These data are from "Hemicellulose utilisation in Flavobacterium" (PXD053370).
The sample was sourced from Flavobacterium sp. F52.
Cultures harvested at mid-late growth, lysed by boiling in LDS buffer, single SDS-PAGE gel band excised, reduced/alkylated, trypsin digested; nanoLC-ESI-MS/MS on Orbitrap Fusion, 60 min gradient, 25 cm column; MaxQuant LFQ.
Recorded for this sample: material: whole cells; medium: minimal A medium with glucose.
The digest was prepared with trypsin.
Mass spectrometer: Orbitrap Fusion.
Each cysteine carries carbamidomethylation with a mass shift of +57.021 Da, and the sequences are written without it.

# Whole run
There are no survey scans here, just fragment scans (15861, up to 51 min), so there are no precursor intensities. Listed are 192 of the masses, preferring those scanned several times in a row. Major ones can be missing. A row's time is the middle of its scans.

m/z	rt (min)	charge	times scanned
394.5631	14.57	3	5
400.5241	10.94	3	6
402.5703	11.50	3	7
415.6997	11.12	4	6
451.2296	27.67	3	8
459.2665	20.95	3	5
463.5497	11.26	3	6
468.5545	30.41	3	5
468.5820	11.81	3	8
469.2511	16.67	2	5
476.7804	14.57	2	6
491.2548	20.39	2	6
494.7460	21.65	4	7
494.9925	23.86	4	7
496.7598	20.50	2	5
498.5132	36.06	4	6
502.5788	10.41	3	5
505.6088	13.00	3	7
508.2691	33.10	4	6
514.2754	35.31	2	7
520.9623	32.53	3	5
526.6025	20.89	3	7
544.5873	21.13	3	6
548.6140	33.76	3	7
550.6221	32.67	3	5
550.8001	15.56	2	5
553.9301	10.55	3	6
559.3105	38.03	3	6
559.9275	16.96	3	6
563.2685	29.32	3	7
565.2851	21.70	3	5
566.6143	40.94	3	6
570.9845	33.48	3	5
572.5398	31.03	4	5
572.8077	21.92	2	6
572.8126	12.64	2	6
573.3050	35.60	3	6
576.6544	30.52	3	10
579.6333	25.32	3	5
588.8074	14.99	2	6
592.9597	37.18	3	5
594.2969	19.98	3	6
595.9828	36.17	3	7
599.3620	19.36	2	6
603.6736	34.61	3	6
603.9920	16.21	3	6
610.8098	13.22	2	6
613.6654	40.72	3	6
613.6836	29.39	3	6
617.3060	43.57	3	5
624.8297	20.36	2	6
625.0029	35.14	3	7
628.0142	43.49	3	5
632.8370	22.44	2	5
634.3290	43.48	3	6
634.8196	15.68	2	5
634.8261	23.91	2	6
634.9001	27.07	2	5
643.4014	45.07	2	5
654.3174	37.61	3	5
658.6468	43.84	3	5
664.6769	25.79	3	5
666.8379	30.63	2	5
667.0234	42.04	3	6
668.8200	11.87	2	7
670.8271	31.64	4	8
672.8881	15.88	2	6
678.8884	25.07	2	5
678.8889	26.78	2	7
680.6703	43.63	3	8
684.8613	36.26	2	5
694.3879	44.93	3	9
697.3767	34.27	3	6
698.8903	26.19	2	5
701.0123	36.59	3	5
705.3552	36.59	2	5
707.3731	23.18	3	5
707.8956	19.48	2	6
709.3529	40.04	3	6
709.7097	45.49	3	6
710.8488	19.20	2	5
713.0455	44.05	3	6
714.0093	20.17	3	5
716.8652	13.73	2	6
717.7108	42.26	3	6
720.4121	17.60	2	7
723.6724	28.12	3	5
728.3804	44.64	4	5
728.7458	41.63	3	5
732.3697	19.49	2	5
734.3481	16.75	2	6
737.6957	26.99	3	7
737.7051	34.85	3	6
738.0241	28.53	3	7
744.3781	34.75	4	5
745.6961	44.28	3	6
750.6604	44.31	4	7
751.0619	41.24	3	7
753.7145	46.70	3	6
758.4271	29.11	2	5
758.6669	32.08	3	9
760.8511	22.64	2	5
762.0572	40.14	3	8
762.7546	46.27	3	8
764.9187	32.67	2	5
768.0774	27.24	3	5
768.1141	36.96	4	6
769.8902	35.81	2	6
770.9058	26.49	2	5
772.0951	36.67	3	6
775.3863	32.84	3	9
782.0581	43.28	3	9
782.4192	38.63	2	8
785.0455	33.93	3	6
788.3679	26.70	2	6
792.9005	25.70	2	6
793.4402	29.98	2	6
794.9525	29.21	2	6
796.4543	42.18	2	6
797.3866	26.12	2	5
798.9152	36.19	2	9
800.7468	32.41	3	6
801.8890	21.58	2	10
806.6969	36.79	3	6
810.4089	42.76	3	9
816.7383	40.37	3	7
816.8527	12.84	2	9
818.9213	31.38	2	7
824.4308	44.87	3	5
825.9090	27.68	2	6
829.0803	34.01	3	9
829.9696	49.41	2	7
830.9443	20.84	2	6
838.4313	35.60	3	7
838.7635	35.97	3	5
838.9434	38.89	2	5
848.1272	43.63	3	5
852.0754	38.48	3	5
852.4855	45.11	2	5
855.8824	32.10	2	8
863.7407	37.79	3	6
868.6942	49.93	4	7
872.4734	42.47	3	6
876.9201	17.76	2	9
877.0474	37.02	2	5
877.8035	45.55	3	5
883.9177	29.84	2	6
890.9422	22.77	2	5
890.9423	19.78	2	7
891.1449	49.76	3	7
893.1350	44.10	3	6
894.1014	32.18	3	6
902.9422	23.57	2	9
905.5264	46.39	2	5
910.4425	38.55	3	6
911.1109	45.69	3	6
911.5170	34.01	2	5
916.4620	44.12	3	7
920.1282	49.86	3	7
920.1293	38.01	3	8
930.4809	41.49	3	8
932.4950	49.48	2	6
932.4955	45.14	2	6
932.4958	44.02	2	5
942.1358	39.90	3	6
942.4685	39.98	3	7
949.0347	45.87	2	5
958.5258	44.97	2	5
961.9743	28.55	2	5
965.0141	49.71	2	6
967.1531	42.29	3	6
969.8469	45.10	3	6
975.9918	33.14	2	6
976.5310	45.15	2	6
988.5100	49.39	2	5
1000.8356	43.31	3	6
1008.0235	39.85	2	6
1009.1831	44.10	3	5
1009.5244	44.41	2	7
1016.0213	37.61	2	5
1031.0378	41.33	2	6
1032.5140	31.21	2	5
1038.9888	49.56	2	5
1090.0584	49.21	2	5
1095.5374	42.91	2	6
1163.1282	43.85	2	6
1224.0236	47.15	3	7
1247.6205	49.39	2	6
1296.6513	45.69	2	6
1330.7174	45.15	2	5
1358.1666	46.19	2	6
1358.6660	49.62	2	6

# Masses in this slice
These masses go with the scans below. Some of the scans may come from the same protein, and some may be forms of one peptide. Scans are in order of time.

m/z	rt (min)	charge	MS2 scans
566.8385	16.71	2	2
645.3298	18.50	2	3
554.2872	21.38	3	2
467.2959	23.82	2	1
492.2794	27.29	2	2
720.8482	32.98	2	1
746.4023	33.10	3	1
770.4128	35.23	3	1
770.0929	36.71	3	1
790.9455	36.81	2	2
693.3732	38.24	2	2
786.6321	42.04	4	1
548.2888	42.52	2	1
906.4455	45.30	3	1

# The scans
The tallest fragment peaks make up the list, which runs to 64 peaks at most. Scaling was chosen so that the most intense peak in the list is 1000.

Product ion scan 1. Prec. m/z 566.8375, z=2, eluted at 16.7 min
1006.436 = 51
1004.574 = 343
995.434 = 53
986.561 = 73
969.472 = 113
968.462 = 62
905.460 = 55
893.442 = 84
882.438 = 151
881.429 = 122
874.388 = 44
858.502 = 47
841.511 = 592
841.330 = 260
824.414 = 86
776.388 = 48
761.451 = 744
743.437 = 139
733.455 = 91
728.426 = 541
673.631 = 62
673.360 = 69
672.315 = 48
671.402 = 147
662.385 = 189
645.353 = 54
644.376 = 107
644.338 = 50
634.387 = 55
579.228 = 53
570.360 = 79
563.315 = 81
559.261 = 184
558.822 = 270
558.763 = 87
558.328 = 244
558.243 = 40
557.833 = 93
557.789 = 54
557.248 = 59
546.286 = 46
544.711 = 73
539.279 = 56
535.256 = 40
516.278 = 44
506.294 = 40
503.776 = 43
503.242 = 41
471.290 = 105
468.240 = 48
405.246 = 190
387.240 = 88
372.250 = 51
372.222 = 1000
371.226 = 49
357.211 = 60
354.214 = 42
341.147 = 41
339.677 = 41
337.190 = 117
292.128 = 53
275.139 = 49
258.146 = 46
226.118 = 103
Peak annotations:
  372.222 y3
  761.451 b7
  841.511 y8
  728.426 y7
  1004.574 y9
  558.328 precursor-NH3^2
  405.246 b3
  662.385 b6
  671.402 y6
  743.437 b7-H2O
  644.376 b6-H2O
  471.290 y4
  226.118 PQ internal
  557.833 precursor-H2O^2
  733.455 a7
  387.240 b3-H2O
  563.315 b5
  570.360 y5
  986.561 b9
  357.211 GTVV internal
  634.387 a6
  645.353 b6-NH3
  371.226 LGTV internal
  275.139 b2-NH3
  858.502 b8
  546.286 b5-NH3
  258.146 y2-NH3
  354.214 y3-H2O
Best hit: KYLGTVVPQK, 0.75; KYIGTVVPQK, 0.25
The I/L forms fit the peaks equally well.
Source protein: Cysteine desulfurase activator complex subunit SufB (sufB, A0A1G5BKD4, Flavobacterium anhuiense)

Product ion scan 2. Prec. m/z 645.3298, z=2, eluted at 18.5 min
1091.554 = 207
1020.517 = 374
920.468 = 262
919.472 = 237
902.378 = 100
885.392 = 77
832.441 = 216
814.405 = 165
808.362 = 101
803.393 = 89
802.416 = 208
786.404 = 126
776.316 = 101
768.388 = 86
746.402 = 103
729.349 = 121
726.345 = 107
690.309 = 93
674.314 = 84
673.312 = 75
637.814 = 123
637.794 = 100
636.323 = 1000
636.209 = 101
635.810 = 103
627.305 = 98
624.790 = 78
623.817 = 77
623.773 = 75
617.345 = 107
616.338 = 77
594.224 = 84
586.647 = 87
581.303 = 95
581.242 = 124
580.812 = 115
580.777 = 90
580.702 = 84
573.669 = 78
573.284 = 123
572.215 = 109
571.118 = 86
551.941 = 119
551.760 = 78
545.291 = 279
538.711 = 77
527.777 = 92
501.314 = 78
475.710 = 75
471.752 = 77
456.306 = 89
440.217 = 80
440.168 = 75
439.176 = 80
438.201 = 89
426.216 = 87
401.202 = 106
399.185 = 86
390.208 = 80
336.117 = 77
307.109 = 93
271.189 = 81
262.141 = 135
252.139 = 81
Peak annotations:
  636.323 precursor-H2O^2
  1020.517 y9
  920.468 y8 M+1
  919.472 y8
  832.441 y7
  1091.554 y10
  262.141 y2
  786.404 b8
  617.345 y5
  768.388 b8-H2O
  252.139 b3-H2O
  440.217 b5-H2O
  673.312 b7
Best hit: PTATSSQLEIDK, 0.99
Source protein: SSS family solute/sodium (Na+) symporter (NU08_0712, A0A444W2M4, Flavobacterium anhuiense)

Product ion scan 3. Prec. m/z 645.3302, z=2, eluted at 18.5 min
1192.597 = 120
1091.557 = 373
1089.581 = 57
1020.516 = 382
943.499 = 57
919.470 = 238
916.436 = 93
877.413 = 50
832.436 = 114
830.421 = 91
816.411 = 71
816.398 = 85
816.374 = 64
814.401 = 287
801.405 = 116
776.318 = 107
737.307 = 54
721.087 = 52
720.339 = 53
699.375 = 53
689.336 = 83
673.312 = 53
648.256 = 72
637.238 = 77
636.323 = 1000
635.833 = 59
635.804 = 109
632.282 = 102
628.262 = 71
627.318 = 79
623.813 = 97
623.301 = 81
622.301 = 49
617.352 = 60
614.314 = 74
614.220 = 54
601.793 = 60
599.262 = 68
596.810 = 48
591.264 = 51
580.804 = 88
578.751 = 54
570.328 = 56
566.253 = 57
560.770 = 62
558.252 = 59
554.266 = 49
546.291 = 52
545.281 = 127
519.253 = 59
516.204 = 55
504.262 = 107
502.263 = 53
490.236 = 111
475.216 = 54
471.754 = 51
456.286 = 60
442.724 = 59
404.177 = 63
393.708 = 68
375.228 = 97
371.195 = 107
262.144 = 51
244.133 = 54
Same precursor as scan 2 and at about the same time. The peaks in common include scan 2's b7, y2, y5, y7, y8, y9 and y10.
Peak annotations:
  636.323 precursor-H2O^2
  1020.516 y9
  1091.557 y10
  919.470 y8
  1192.597 y11
  832.436 y7
  504.262 y4
  371.195 b4
  375.228 y3
  404.177 TSSQ internal
  617.352 y5
  244.133 y2-H2O
  673.312 b7
  546.291 y10^2
  262.144 y2
  596.810 y11^2
Best hit: PTATSSQLEIDK, 0.99
Source protein: SSS family solute/sodium (Na+) symporter (NU08_0712, A0A444W2M4, Flavobacterium anhuiense)

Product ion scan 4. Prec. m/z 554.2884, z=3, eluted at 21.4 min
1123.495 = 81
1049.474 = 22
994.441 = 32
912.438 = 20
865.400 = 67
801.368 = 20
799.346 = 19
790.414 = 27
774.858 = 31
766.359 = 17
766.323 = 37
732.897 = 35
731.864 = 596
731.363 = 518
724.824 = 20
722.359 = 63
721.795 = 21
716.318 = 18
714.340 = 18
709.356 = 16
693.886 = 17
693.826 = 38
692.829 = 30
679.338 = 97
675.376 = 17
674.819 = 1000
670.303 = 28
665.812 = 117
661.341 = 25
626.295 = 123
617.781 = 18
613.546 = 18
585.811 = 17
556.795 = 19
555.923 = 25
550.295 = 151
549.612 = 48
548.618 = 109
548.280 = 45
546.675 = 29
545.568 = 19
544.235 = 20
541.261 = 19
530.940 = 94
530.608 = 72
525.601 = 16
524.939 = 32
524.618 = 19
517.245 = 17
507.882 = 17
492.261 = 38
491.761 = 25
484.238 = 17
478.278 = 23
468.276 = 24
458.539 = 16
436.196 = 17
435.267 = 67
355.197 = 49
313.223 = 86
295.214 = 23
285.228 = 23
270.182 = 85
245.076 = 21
Peak annotations:
  674.819 y11^2
  731.864 y12^2 M+1
  731.363 y12^2
  550.295 y4
  626.295 y10^2
  665.812 y11-H2O^2
  679.338 y5
  530.940 y13^3 M+1
  313.223 b3
  1123.495 y9
  530.608 y13^3
  435.267 y3
  865.400 y7
  722.359 y12-H2O^2
  355.197 PKE internal
  548.280 precursor-H2O^3
  994.441 y8
  670.303 PKEEGE internal
  491.761 b9^2
  468.276 IPKE internal
  285.228 a3
  295.214 b3-H2O
  245.076 ED internal
  541.261 PKEEG internal
  617.781 y10-NH3^2
  484.238 PKEE internal
Best hit: AKIPKEEGEEDFLR, 0.99
Source protein: Lipoprotein (NU08_0791, A0A444W2A7, Flavobacterium anhuiense)

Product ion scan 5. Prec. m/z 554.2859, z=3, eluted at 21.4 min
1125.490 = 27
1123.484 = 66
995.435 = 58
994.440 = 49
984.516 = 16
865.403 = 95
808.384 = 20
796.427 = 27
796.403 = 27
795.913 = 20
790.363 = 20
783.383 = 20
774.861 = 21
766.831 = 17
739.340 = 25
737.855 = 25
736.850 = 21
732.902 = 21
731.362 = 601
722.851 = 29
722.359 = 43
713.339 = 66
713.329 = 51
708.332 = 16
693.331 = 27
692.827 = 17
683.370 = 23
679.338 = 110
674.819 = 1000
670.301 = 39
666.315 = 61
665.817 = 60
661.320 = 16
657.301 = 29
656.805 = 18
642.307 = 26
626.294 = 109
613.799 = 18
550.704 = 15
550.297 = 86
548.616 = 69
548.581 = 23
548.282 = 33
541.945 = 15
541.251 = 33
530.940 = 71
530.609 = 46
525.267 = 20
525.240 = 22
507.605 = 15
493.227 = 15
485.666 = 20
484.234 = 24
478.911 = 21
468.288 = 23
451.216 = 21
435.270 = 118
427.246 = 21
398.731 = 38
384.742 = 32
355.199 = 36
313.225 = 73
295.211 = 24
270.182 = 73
The same precursor as scan 4 and at about the same time. Recurring here: scan 4's y5, y7, y8, y9, y10^2, y11^2, y12^2 and y13^3.
Peak annotations:
  674.819 y11^2
  731.362 y12^2
  435.270 y3
  679.338 y5
  626.294 y10^2
  865.403 y7
  550.297 y4
  313.225 b3
  530.940 y13^3 M+1
  548.616 precursor-NH3^3
  1123.484 y9
  666.315 y11-NH3^2
  665.817 y11-H2O^2
  994.440 y8
  530.609 y13^3
  722.359 y12-H2O^2
  670.301 PKEEGE internal
  398.731 b7^2
  355.199 PKE internal
  548.282 precursor-H2O^3
  722.851 y12-NH3^2
  295.211 b3-H2O
  427.246 b8^2
  808.384 y6
  790.363 y6-H2O
  613.799 b11^2
  661.320 y5-H2O
Best hit: AKIPKEEGEEDFLR, 0.99
Source protein: Lipoprotein (NU08_0791, A0A444W2A7, Flavobacterium anhuiense)

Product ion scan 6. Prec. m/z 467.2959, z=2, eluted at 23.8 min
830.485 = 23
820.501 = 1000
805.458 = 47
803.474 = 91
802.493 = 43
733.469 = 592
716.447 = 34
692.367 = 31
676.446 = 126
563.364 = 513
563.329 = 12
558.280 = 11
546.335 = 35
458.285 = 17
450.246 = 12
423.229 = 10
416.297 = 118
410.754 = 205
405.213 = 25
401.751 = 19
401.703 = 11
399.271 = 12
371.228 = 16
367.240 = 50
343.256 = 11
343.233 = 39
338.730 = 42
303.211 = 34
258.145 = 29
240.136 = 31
Peak annotations:
  820.501 y7
  733.469 y6
  563.364 y4
  410.754 y7^2
  676.446 y5
  416.297 y3
  803.474 y7-NH3
  367.240 y6^2
  802.493 y7-H2O
  338.730 y5^2
  343.233 a4
  546.335 y4-NH3
  716.447 y6-NH3
  303.211 y2
  240.136 b3-H2O
  258.145 b3
  405.213 SGIF internal
  401.751 y7-H2O^2
  371.228 b4
  399.271 y3-NH3
Best hit: ISGIFLKR, 0.99
Source protein: Acetolactate synthase small subunit (NU08_2232, A0A444VYS1, Flavobacterium anhuiense)

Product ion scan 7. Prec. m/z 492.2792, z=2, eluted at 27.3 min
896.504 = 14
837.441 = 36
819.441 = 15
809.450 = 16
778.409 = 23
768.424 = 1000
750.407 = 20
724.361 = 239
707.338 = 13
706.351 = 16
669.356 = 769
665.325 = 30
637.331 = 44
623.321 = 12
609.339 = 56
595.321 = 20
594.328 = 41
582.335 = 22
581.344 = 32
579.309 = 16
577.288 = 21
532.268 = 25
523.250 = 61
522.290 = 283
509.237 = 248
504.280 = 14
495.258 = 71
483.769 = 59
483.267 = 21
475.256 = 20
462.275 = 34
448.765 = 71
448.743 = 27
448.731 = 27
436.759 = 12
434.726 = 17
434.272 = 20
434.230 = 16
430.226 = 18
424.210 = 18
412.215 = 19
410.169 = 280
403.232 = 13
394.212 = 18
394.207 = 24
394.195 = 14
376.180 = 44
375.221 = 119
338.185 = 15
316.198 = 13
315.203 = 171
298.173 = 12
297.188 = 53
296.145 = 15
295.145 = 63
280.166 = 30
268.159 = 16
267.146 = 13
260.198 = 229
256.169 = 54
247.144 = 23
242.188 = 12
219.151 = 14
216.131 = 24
Peak annotations:
  768.424 y6
  669.356 y5
  522.290 y4
  410.169 FFD internal
  509.237 VFFD internal
  724.361 b6
  260.198 y2
  315.203 b3
  375.221 y3
  448.765 y7^2
  295.145 FF internal
  523.250 FFDI internal
  483.769 precursor-NH3^2
  609.339 b5
  297.188 b3-H2O
  837.441 b7
  462.275 b4
  581.344 a5
  216.131 b2
  247.144 VF internal
  483.267 precursor-H2O^2
  750.407 y6-H2O
  434.272 a4
  394.212 VFF internal
  706.351 b6-H2O
  809.450 a7
  819.441 b7-H2O
  896.504 y7
  504.280 y4-H2O
  707.338 b6-NH3
  267.146 FF-CO internal
  298.173 b3-NH3
Best hit: SKVFFDIK, 0.99

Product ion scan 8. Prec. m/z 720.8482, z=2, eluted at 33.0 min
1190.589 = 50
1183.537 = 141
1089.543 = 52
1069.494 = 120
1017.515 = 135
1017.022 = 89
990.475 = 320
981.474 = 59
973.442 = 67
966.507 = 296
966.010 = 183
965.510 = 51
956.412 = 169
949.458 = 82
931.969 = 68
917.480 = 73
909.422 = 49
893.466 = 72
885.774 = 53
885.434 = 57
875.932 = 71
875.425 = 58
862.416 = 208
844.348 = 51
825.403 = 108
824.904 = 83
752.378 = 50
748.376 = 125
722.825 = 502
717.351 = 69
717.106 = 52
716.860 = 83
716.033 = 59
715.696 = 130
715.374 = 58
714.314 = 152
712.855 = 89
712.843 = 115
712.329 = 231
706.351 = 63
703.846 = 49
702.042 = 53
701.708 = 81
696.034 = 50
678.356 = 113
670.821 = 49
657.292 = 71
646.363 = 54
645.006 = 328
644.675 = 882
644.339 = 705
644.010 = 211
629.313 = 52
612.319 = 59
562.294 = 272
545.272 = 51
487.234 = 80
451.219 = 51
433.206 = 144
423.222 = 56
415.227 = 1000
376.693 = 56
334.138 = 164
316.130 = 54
Peak annotations:
  415.227 y4
  990.475 y8
  562.294 y5
  712.329 precursor-NH3^2
  862.416 y7
  334.138 b3-H2O
  433.206 b4-H2O
  748.376 y6
  973.442 y8-NH3
  423.222 a4
  1089.543 y9
  451.219 b4
  545.272 y9^2
  1190.589 y10
Best hit: YSTVQNWFPGNK, 0.99
Source protein: Cysteine desulfurase activator complex subunit SufB (sufB, A0A1G5BKD4, Flavobacterium anhuiense)

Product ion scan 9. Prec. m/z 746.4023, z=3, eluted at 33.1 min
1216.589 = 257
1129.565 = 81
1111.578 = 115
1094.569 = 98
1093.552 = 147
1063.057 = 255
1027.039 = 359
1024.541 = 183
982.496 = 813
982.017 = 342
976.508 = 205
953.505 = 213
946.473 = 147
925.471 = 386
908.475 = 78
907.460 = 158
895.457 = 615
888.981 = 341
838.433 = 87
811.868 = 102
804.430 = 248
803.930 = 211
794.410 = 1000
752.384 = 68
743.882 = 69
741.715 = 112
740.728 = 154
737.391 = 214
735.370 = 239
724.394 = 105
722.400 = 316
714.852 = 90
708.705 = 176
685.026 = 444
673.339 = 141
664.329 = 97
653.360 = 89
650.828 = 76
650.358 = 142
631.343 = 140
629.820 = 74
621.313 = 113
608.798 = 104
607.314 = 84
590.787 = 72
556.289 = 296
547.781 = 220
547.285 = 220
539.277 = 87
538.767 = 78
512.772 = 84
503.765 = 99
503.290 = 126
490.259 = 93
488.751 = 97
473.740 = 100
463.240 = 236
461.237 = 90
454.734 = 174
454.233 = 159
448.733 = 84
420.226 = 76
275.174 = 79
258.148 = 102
Peak annotations: none
Best hit: no peptide assigned
Some peaks fit a peptide that may have been co-isolated: KPLDQAANSVSFSTGSFNTLR, charge 3, m/z 747.38; its peaks: y4 503.290, y5 650.358, b6 653.360, b7 724.394, y6 737.391, y8 895.457, b9 925.471, y9 982.496, b10 1024.541, b11 1111.578, y10 1129.565, y11 1216.589

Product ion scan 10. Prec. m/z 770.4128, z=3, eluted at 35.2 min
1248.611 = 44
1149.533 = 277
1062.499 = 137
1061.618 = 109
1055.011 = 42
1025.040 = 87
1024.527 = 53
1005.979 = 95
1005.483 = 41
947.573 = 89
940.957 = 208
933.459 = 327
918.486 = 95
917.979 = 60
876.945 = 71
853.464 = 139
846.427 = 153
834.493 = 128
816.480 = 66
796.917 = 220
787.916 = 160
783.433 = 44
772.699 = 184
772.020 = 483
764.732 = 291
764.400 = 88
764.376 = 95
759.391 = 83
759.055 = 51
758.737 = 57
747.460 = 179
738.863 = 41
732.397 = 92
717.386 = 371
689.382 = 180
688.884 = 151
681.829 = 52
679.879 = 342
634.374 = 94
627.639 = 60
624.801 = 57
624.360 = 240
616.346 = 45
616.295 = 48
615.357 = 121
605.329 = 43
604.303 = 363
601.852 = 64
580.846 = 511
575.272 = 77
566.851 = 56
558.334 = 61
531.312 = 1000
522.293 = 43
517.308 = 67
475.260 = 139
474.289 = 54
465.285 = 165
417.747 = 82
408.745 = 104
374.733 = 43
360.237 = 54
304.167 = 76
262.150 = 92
Peak annotations:
  531.312 b9^2
  580.846 b10^2
  717.386 y6
  604.303 y5
  679.879 b12-H2O^2
  933.459 y8
  764.732 precursor-NH3^3
  1149.533 y10
  624.360 b11^2
  796.917 b14^2
  689.382 b12^2 M+1
  747.460 b6
  465.285 b8-H2O^2
  787.916 b14-H2O^2
  846.427 y7
  688.884 b12^2
  475.260 y4
  853.464 b15^2
  1062.499 y9
  834.493 b7
  615.357 b11-H2O^2
  1061.618 b9
  408.745 b7-H2O^2
  918.486 b16^2 M+1
  634.374 b5
  262.150 y2
  732.397 b13^2
  947.573 b8
  764.400 precursor-H2O^3
  417.747 b7^2
  575.272 y10^2
  816.480 b7-H2O
  917.979 b16^2
  624.801 y11^2
  474.289 b8^2
  1024.527 b18^2
  681.829 y12^2
  616.295 y11-NH3^2
  1248.611 y11
Best hit: RHINILSLNVSESEIENVSR, 0.99
Source protein: Acetolactate synthase small subunit (NU08_2232, A0A444VYS1, Flavobacterium anhuiense)

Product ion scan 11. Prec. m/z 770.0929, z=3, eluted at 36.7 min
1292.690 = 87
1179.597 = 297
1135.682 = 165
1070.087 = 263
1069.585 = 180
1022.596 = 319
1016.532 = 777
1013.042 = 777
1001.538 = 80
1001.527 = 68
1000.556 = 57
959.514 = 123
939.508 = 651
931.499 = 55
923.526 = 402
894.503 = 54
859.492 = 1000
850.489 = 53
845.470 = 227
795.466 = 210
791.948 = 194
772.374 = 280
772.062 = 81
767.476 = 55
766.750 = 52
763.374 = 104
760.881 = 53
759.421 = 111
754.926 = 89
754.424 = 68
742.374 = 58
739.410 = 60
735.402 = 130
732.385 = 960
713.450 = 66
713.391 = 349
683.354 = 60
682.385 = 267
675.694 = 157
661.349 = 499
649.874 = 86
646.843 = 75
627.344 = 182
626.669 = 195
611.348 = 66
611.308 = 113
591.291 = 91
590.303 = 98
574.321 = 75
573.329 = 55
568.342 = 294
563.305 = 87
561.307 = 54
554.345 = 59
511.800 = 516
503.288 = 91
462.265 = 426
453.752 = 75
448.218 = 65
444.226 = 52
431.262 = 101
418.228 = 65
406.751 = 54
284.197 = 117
Peak annotations:
  859.492 y15^2
  1013.042 y17^2
  939.508 y16^2
  713.391 y18^3
  1070.087 y18^2 M+1
  1069.585 y18^2
  675.694 y17^3
  284.197 b3
  431.262 b4
  591.291 b5
  754.926 y13^2 M+1
  754.424 y13^2
  713.450 y6
  850.489 y15-H2O^2
Best hit: GIIFCPISEAIKEHPELVKK, 0.90
Source protein: Cysteine desulfurase activator complex subunit SufB (sufB, A0A1G5BKD4, Flavobacterium anhuiense)

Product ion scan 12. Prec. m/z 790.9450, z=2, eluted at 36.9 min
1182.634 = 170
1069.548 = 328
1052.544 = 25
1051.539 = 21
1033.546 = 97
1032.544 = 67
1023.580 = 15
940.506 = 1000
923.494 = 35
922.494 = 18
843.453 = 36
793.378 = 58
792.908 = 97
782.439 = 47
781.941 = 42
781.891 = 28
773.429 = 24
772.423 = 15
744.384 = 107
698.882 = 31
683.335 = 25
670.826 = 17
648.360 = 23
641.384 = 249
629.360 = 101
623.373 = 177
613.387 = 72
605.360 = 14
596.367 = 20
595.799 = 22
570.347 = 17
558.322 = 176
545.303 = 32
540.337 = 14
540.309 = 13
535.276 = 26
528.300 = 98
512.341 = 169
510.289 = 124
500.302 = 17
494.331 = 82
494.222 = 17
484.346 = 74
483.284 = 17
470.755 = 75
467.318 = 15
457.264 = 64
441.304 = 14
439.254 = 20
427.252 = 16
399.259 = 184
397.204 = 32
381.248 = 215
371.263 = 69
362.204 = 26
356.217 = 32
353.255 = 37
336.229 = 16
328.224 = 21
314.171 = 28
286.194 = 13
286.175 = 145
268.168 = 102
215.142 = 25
Peak annotations:
  940.506 y9
  1069.548 y10
  641.384 b6
  381.248 b4-H2O
  399.259 b4
  623.373 b6-H2O
  558.322 y5
  1182.634 y11
  512.341 b5
  286.175 b3
  744.384 y7
  268.168 b3-H2O
  629.360 y6
  494.331 b5-H2O
  470.755 y9^2
  484.346 a5
  613.387 a6
  371.263 a4
  457.264 TILE internal
  782.439 precursor-NH3^2
  781.941 precursor-H2O^2
  843.453 y8
  356.217 ILE internal
  698.882 y13^2
  362.204 y3
  535.276 y10^2
  1052.544 y10-H2O M+1
  648.360 y12^2
  328.224 LTI internal
  1051.539 y10-H2O
  439.254 LEPV internal
  922.494 y9-H2O
  1023.580 b10
  441.304 LTIL internal
  540.309 y5-H2O
Best hit: ALTILEPVDAPVNTK, 0.99

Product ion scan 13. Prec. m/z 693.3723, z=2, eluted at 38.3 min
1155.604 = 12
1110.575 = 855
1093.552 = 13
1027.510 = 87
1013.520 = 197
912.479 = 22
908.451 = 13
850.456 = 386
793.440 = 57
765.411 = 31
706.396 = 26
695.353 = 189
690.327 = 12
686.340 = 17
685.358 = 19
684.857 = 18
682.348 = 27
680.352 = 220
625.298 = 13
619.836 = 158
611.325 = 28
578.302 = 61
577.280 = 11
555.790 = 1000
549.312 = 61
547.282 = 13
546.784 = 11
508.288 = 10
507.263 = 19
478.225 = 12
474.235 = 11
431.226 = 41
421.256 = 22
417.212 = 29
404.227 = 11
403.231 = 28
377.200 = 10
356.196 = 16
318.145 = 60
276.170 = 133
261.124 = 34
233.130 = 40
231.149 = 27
Peak annotations:
  555.790 y9^2
  1110.575 y9
  850.456 y7
  680.352 y5
  1013.520 y8
  619.836 y10^2
  276.170 b2
  549.312 y4
  318.145 PYG internal
  793.440 y6
  431.226 PYGI internal
  261.124 PY internal
  611.325 y10-NH3^2
  706.396 b6
  421.256 y3
  507.263 y8^2
  685.358 precursor-NH3^2 M+1
  684.857 precursor-NH3^2
  356.196 b3-NH3
  547.282 y9-NH3^2
  1093.552 y9-NH3
  690.327 PYGIMQ internal
  404.227 y3-NH3
Best hit: FKPYGIMQFVR, 0.99
Source protein: Acetolactate synthase small subunit (NU08_2232, A0A444VYS1, Flavobacterium anhuiense)

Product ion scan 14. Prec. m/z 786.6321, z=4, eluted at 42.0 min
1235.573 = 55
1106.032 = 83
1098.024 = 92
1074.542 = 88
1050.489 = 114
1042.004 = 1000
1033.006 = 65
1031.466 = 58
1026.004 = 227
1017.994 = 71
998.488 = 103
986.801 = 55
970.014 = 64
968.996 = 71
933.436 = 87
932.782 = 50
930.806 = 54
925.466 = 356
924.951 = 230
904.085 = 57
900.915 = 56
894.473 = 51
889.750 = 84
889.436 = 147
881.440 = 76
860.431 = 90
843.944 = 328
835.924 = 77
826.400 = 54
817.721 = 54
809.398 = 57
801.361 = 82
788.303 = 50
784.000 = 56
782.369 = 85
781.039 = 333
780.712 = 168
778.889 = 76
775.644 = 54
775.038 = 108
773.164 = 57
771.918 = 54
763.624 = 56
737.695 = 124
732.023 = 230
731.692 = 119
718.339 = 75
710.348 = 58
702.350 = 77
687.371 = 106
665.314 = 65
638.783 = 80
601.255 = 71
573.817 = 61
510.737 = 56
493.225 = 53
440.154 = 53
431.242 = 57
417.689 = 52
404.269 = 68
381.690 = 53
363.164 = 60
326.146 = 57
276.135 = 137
Peak annotations:
  925.466 y15^2
  843.944 y14^2
  1026.004 y17^2
  782.369 precursor-NH3^4
  702.350 y11^2
  778.889 y13-NH3^2
  718.339 b7-H2O
  968.996 y16^2
  381.690 y6^2
Best hit: IDSYGTVDELNSYIGLIRDQEIDSHYK, 0.60

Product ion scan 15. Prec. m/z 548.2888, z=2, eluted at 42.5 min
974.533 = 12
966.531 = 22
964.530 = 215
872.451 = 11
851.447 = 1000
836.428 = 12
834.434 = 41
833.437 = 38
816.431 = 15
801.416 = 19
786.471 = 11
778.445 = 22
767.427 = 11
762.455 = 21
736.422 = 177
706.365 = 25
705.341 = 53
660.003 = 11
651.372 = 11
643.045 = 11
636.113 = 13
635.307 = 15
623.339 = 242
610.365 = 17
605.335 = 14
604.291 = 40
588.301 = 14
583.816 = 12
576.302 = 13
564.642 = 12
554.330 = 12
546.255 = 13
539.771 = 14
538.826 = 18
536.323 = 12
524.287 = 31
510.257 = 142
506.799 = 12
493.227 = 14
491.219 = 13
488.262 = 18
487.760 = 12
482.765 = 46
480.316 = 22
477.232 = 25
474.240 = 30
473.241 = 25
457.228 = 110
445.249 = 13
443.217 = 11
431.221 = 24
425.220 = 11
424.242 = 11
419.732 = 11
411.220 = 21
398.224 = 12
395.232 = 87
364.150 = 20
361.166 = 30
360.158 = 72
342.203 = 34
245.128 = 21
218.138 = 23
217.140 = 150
Peak annotations:
  851.447 y7
  623.339 y5
  964.530 y8
  736.422 y6
  510.257 y4
  457.228 DLLD internal
  395.232 y3
  360.158 b3
  482.765 y8^2
  833.437 y7-H2O
  342.203 LDL internal
  473.241 b4
  477.232 LDFT internal
  245.128 b2
  364.150 DFT internal
  493.227 y4-NH3
  539.771 precursor-NH3^2
  445.249 a4
Best hit: MLDLLDFTK, 0.80; MIDLLDFTK, 0.15
The I/L forms fit the peaks equally well.
Source protein: Muramoyltetrapeptide carboxypeptidase (SAMN02927916_0719, A0ABY0LB46, Flavobacterium anhuiense)

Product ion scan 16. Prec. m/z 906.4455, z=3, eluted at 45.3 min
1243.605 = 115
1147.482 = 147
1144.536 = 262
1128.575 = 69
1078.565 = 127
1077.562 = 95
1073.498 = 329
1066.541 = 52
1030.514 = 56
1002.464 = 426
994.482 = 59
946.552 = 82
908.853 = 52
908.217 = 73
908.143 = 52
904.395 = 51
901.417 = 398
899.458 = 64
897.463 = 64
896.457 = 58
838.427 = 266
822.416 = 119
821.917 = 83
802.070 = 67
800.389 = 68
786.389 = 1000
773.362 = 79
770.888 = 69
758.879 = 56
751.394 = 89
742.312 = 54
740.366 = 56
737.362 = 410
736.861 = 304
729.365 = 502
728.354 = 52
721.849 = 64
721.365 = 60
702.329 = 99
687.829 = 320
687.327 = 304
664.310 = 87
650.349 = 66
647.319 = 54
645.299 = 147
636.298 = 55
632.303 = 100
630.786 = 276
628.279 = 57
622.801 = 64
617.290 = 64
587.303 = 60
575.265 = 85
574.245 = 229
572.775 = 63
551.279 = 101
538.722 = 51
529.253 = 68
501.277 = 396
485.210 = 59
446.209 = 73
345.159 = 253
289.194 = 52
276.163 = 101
Peak annotations: none
Best hit: not identified
Some peaks fit a peptide that may have been co-isolated: NMVTGAAQMDGAILVVAATDGPMPQTR, charge 3, m/z 905.78; its peaks: b3 345.159, b4 446.209, y4 501.277, b7 645.299, b8 773.362, y7 786.389, y8 901.417, y9 1002.464, y10 1073.498, y11 1144.536, b12 1147.482, y12 1243.605

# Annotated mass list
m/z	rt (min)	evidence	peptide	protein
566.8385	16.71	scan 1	KYLGTVVPQK (I or L uncertain)	sufB
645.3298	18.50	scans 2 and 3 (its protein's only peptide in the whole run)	PTATSSQLEIDK	SSS family solute/sodium (Na+) symporter (A0A444W2M4) (rests on one peptide)
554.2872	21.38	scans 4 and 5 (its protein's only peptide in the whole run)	AKIPKEEGEEDFLR	Lipoprotein (A0A444W2A7) (rests on one peptide)
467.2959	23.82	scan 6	ISGIFLKR	Acetolactate synthase small subunit (A0A444VYS1)
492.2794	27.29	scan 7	SKVFFDIK	-
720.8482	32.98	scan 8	YSTVQNWFPGNK	sufB
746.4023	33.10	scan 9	unlabelled	-
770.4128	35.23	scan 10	RHINILSLNVSESEIENVSR	Acetolactate synthase small subunit (A0A444VYS1)
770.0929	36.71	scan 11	GIIFCPISEAIKEHPELVKK	sufB
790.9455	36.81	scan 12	ALTILEPVDAPVNTK	-
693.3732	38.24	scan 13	FKPYGIMQFVR	Acetolactate synthase small subunit (A0A444VYS1)
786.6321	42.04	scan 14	IDSYGTVDELNSYIGLIRDQEIDSHYK (uncertain)	-
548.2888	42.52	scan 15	MLDLLDFTK (I or L uncertain)	Muramoyltetrapeptide carboxypeptidase (A0ABY0LB46)
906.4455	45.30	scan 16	unlabelled	-

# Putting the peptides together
- Scans 1, 8 and 11: 3 peptides of Cysteine desulfurase activator complex subunit SufB (sufB, A0A1G5BKD4, Flavobacterium anhuiense). These scans cover residues 150-178 and 268-279 of its 482 residues.
- Scans 6, 10 and 13: 3 peptides of Acetolactate synthase small subunit (NU08_2232, A0A444VYS1, Flavobacterium anhuiense). These scans cover residues 22-48 and 142-152 of its 173 residues.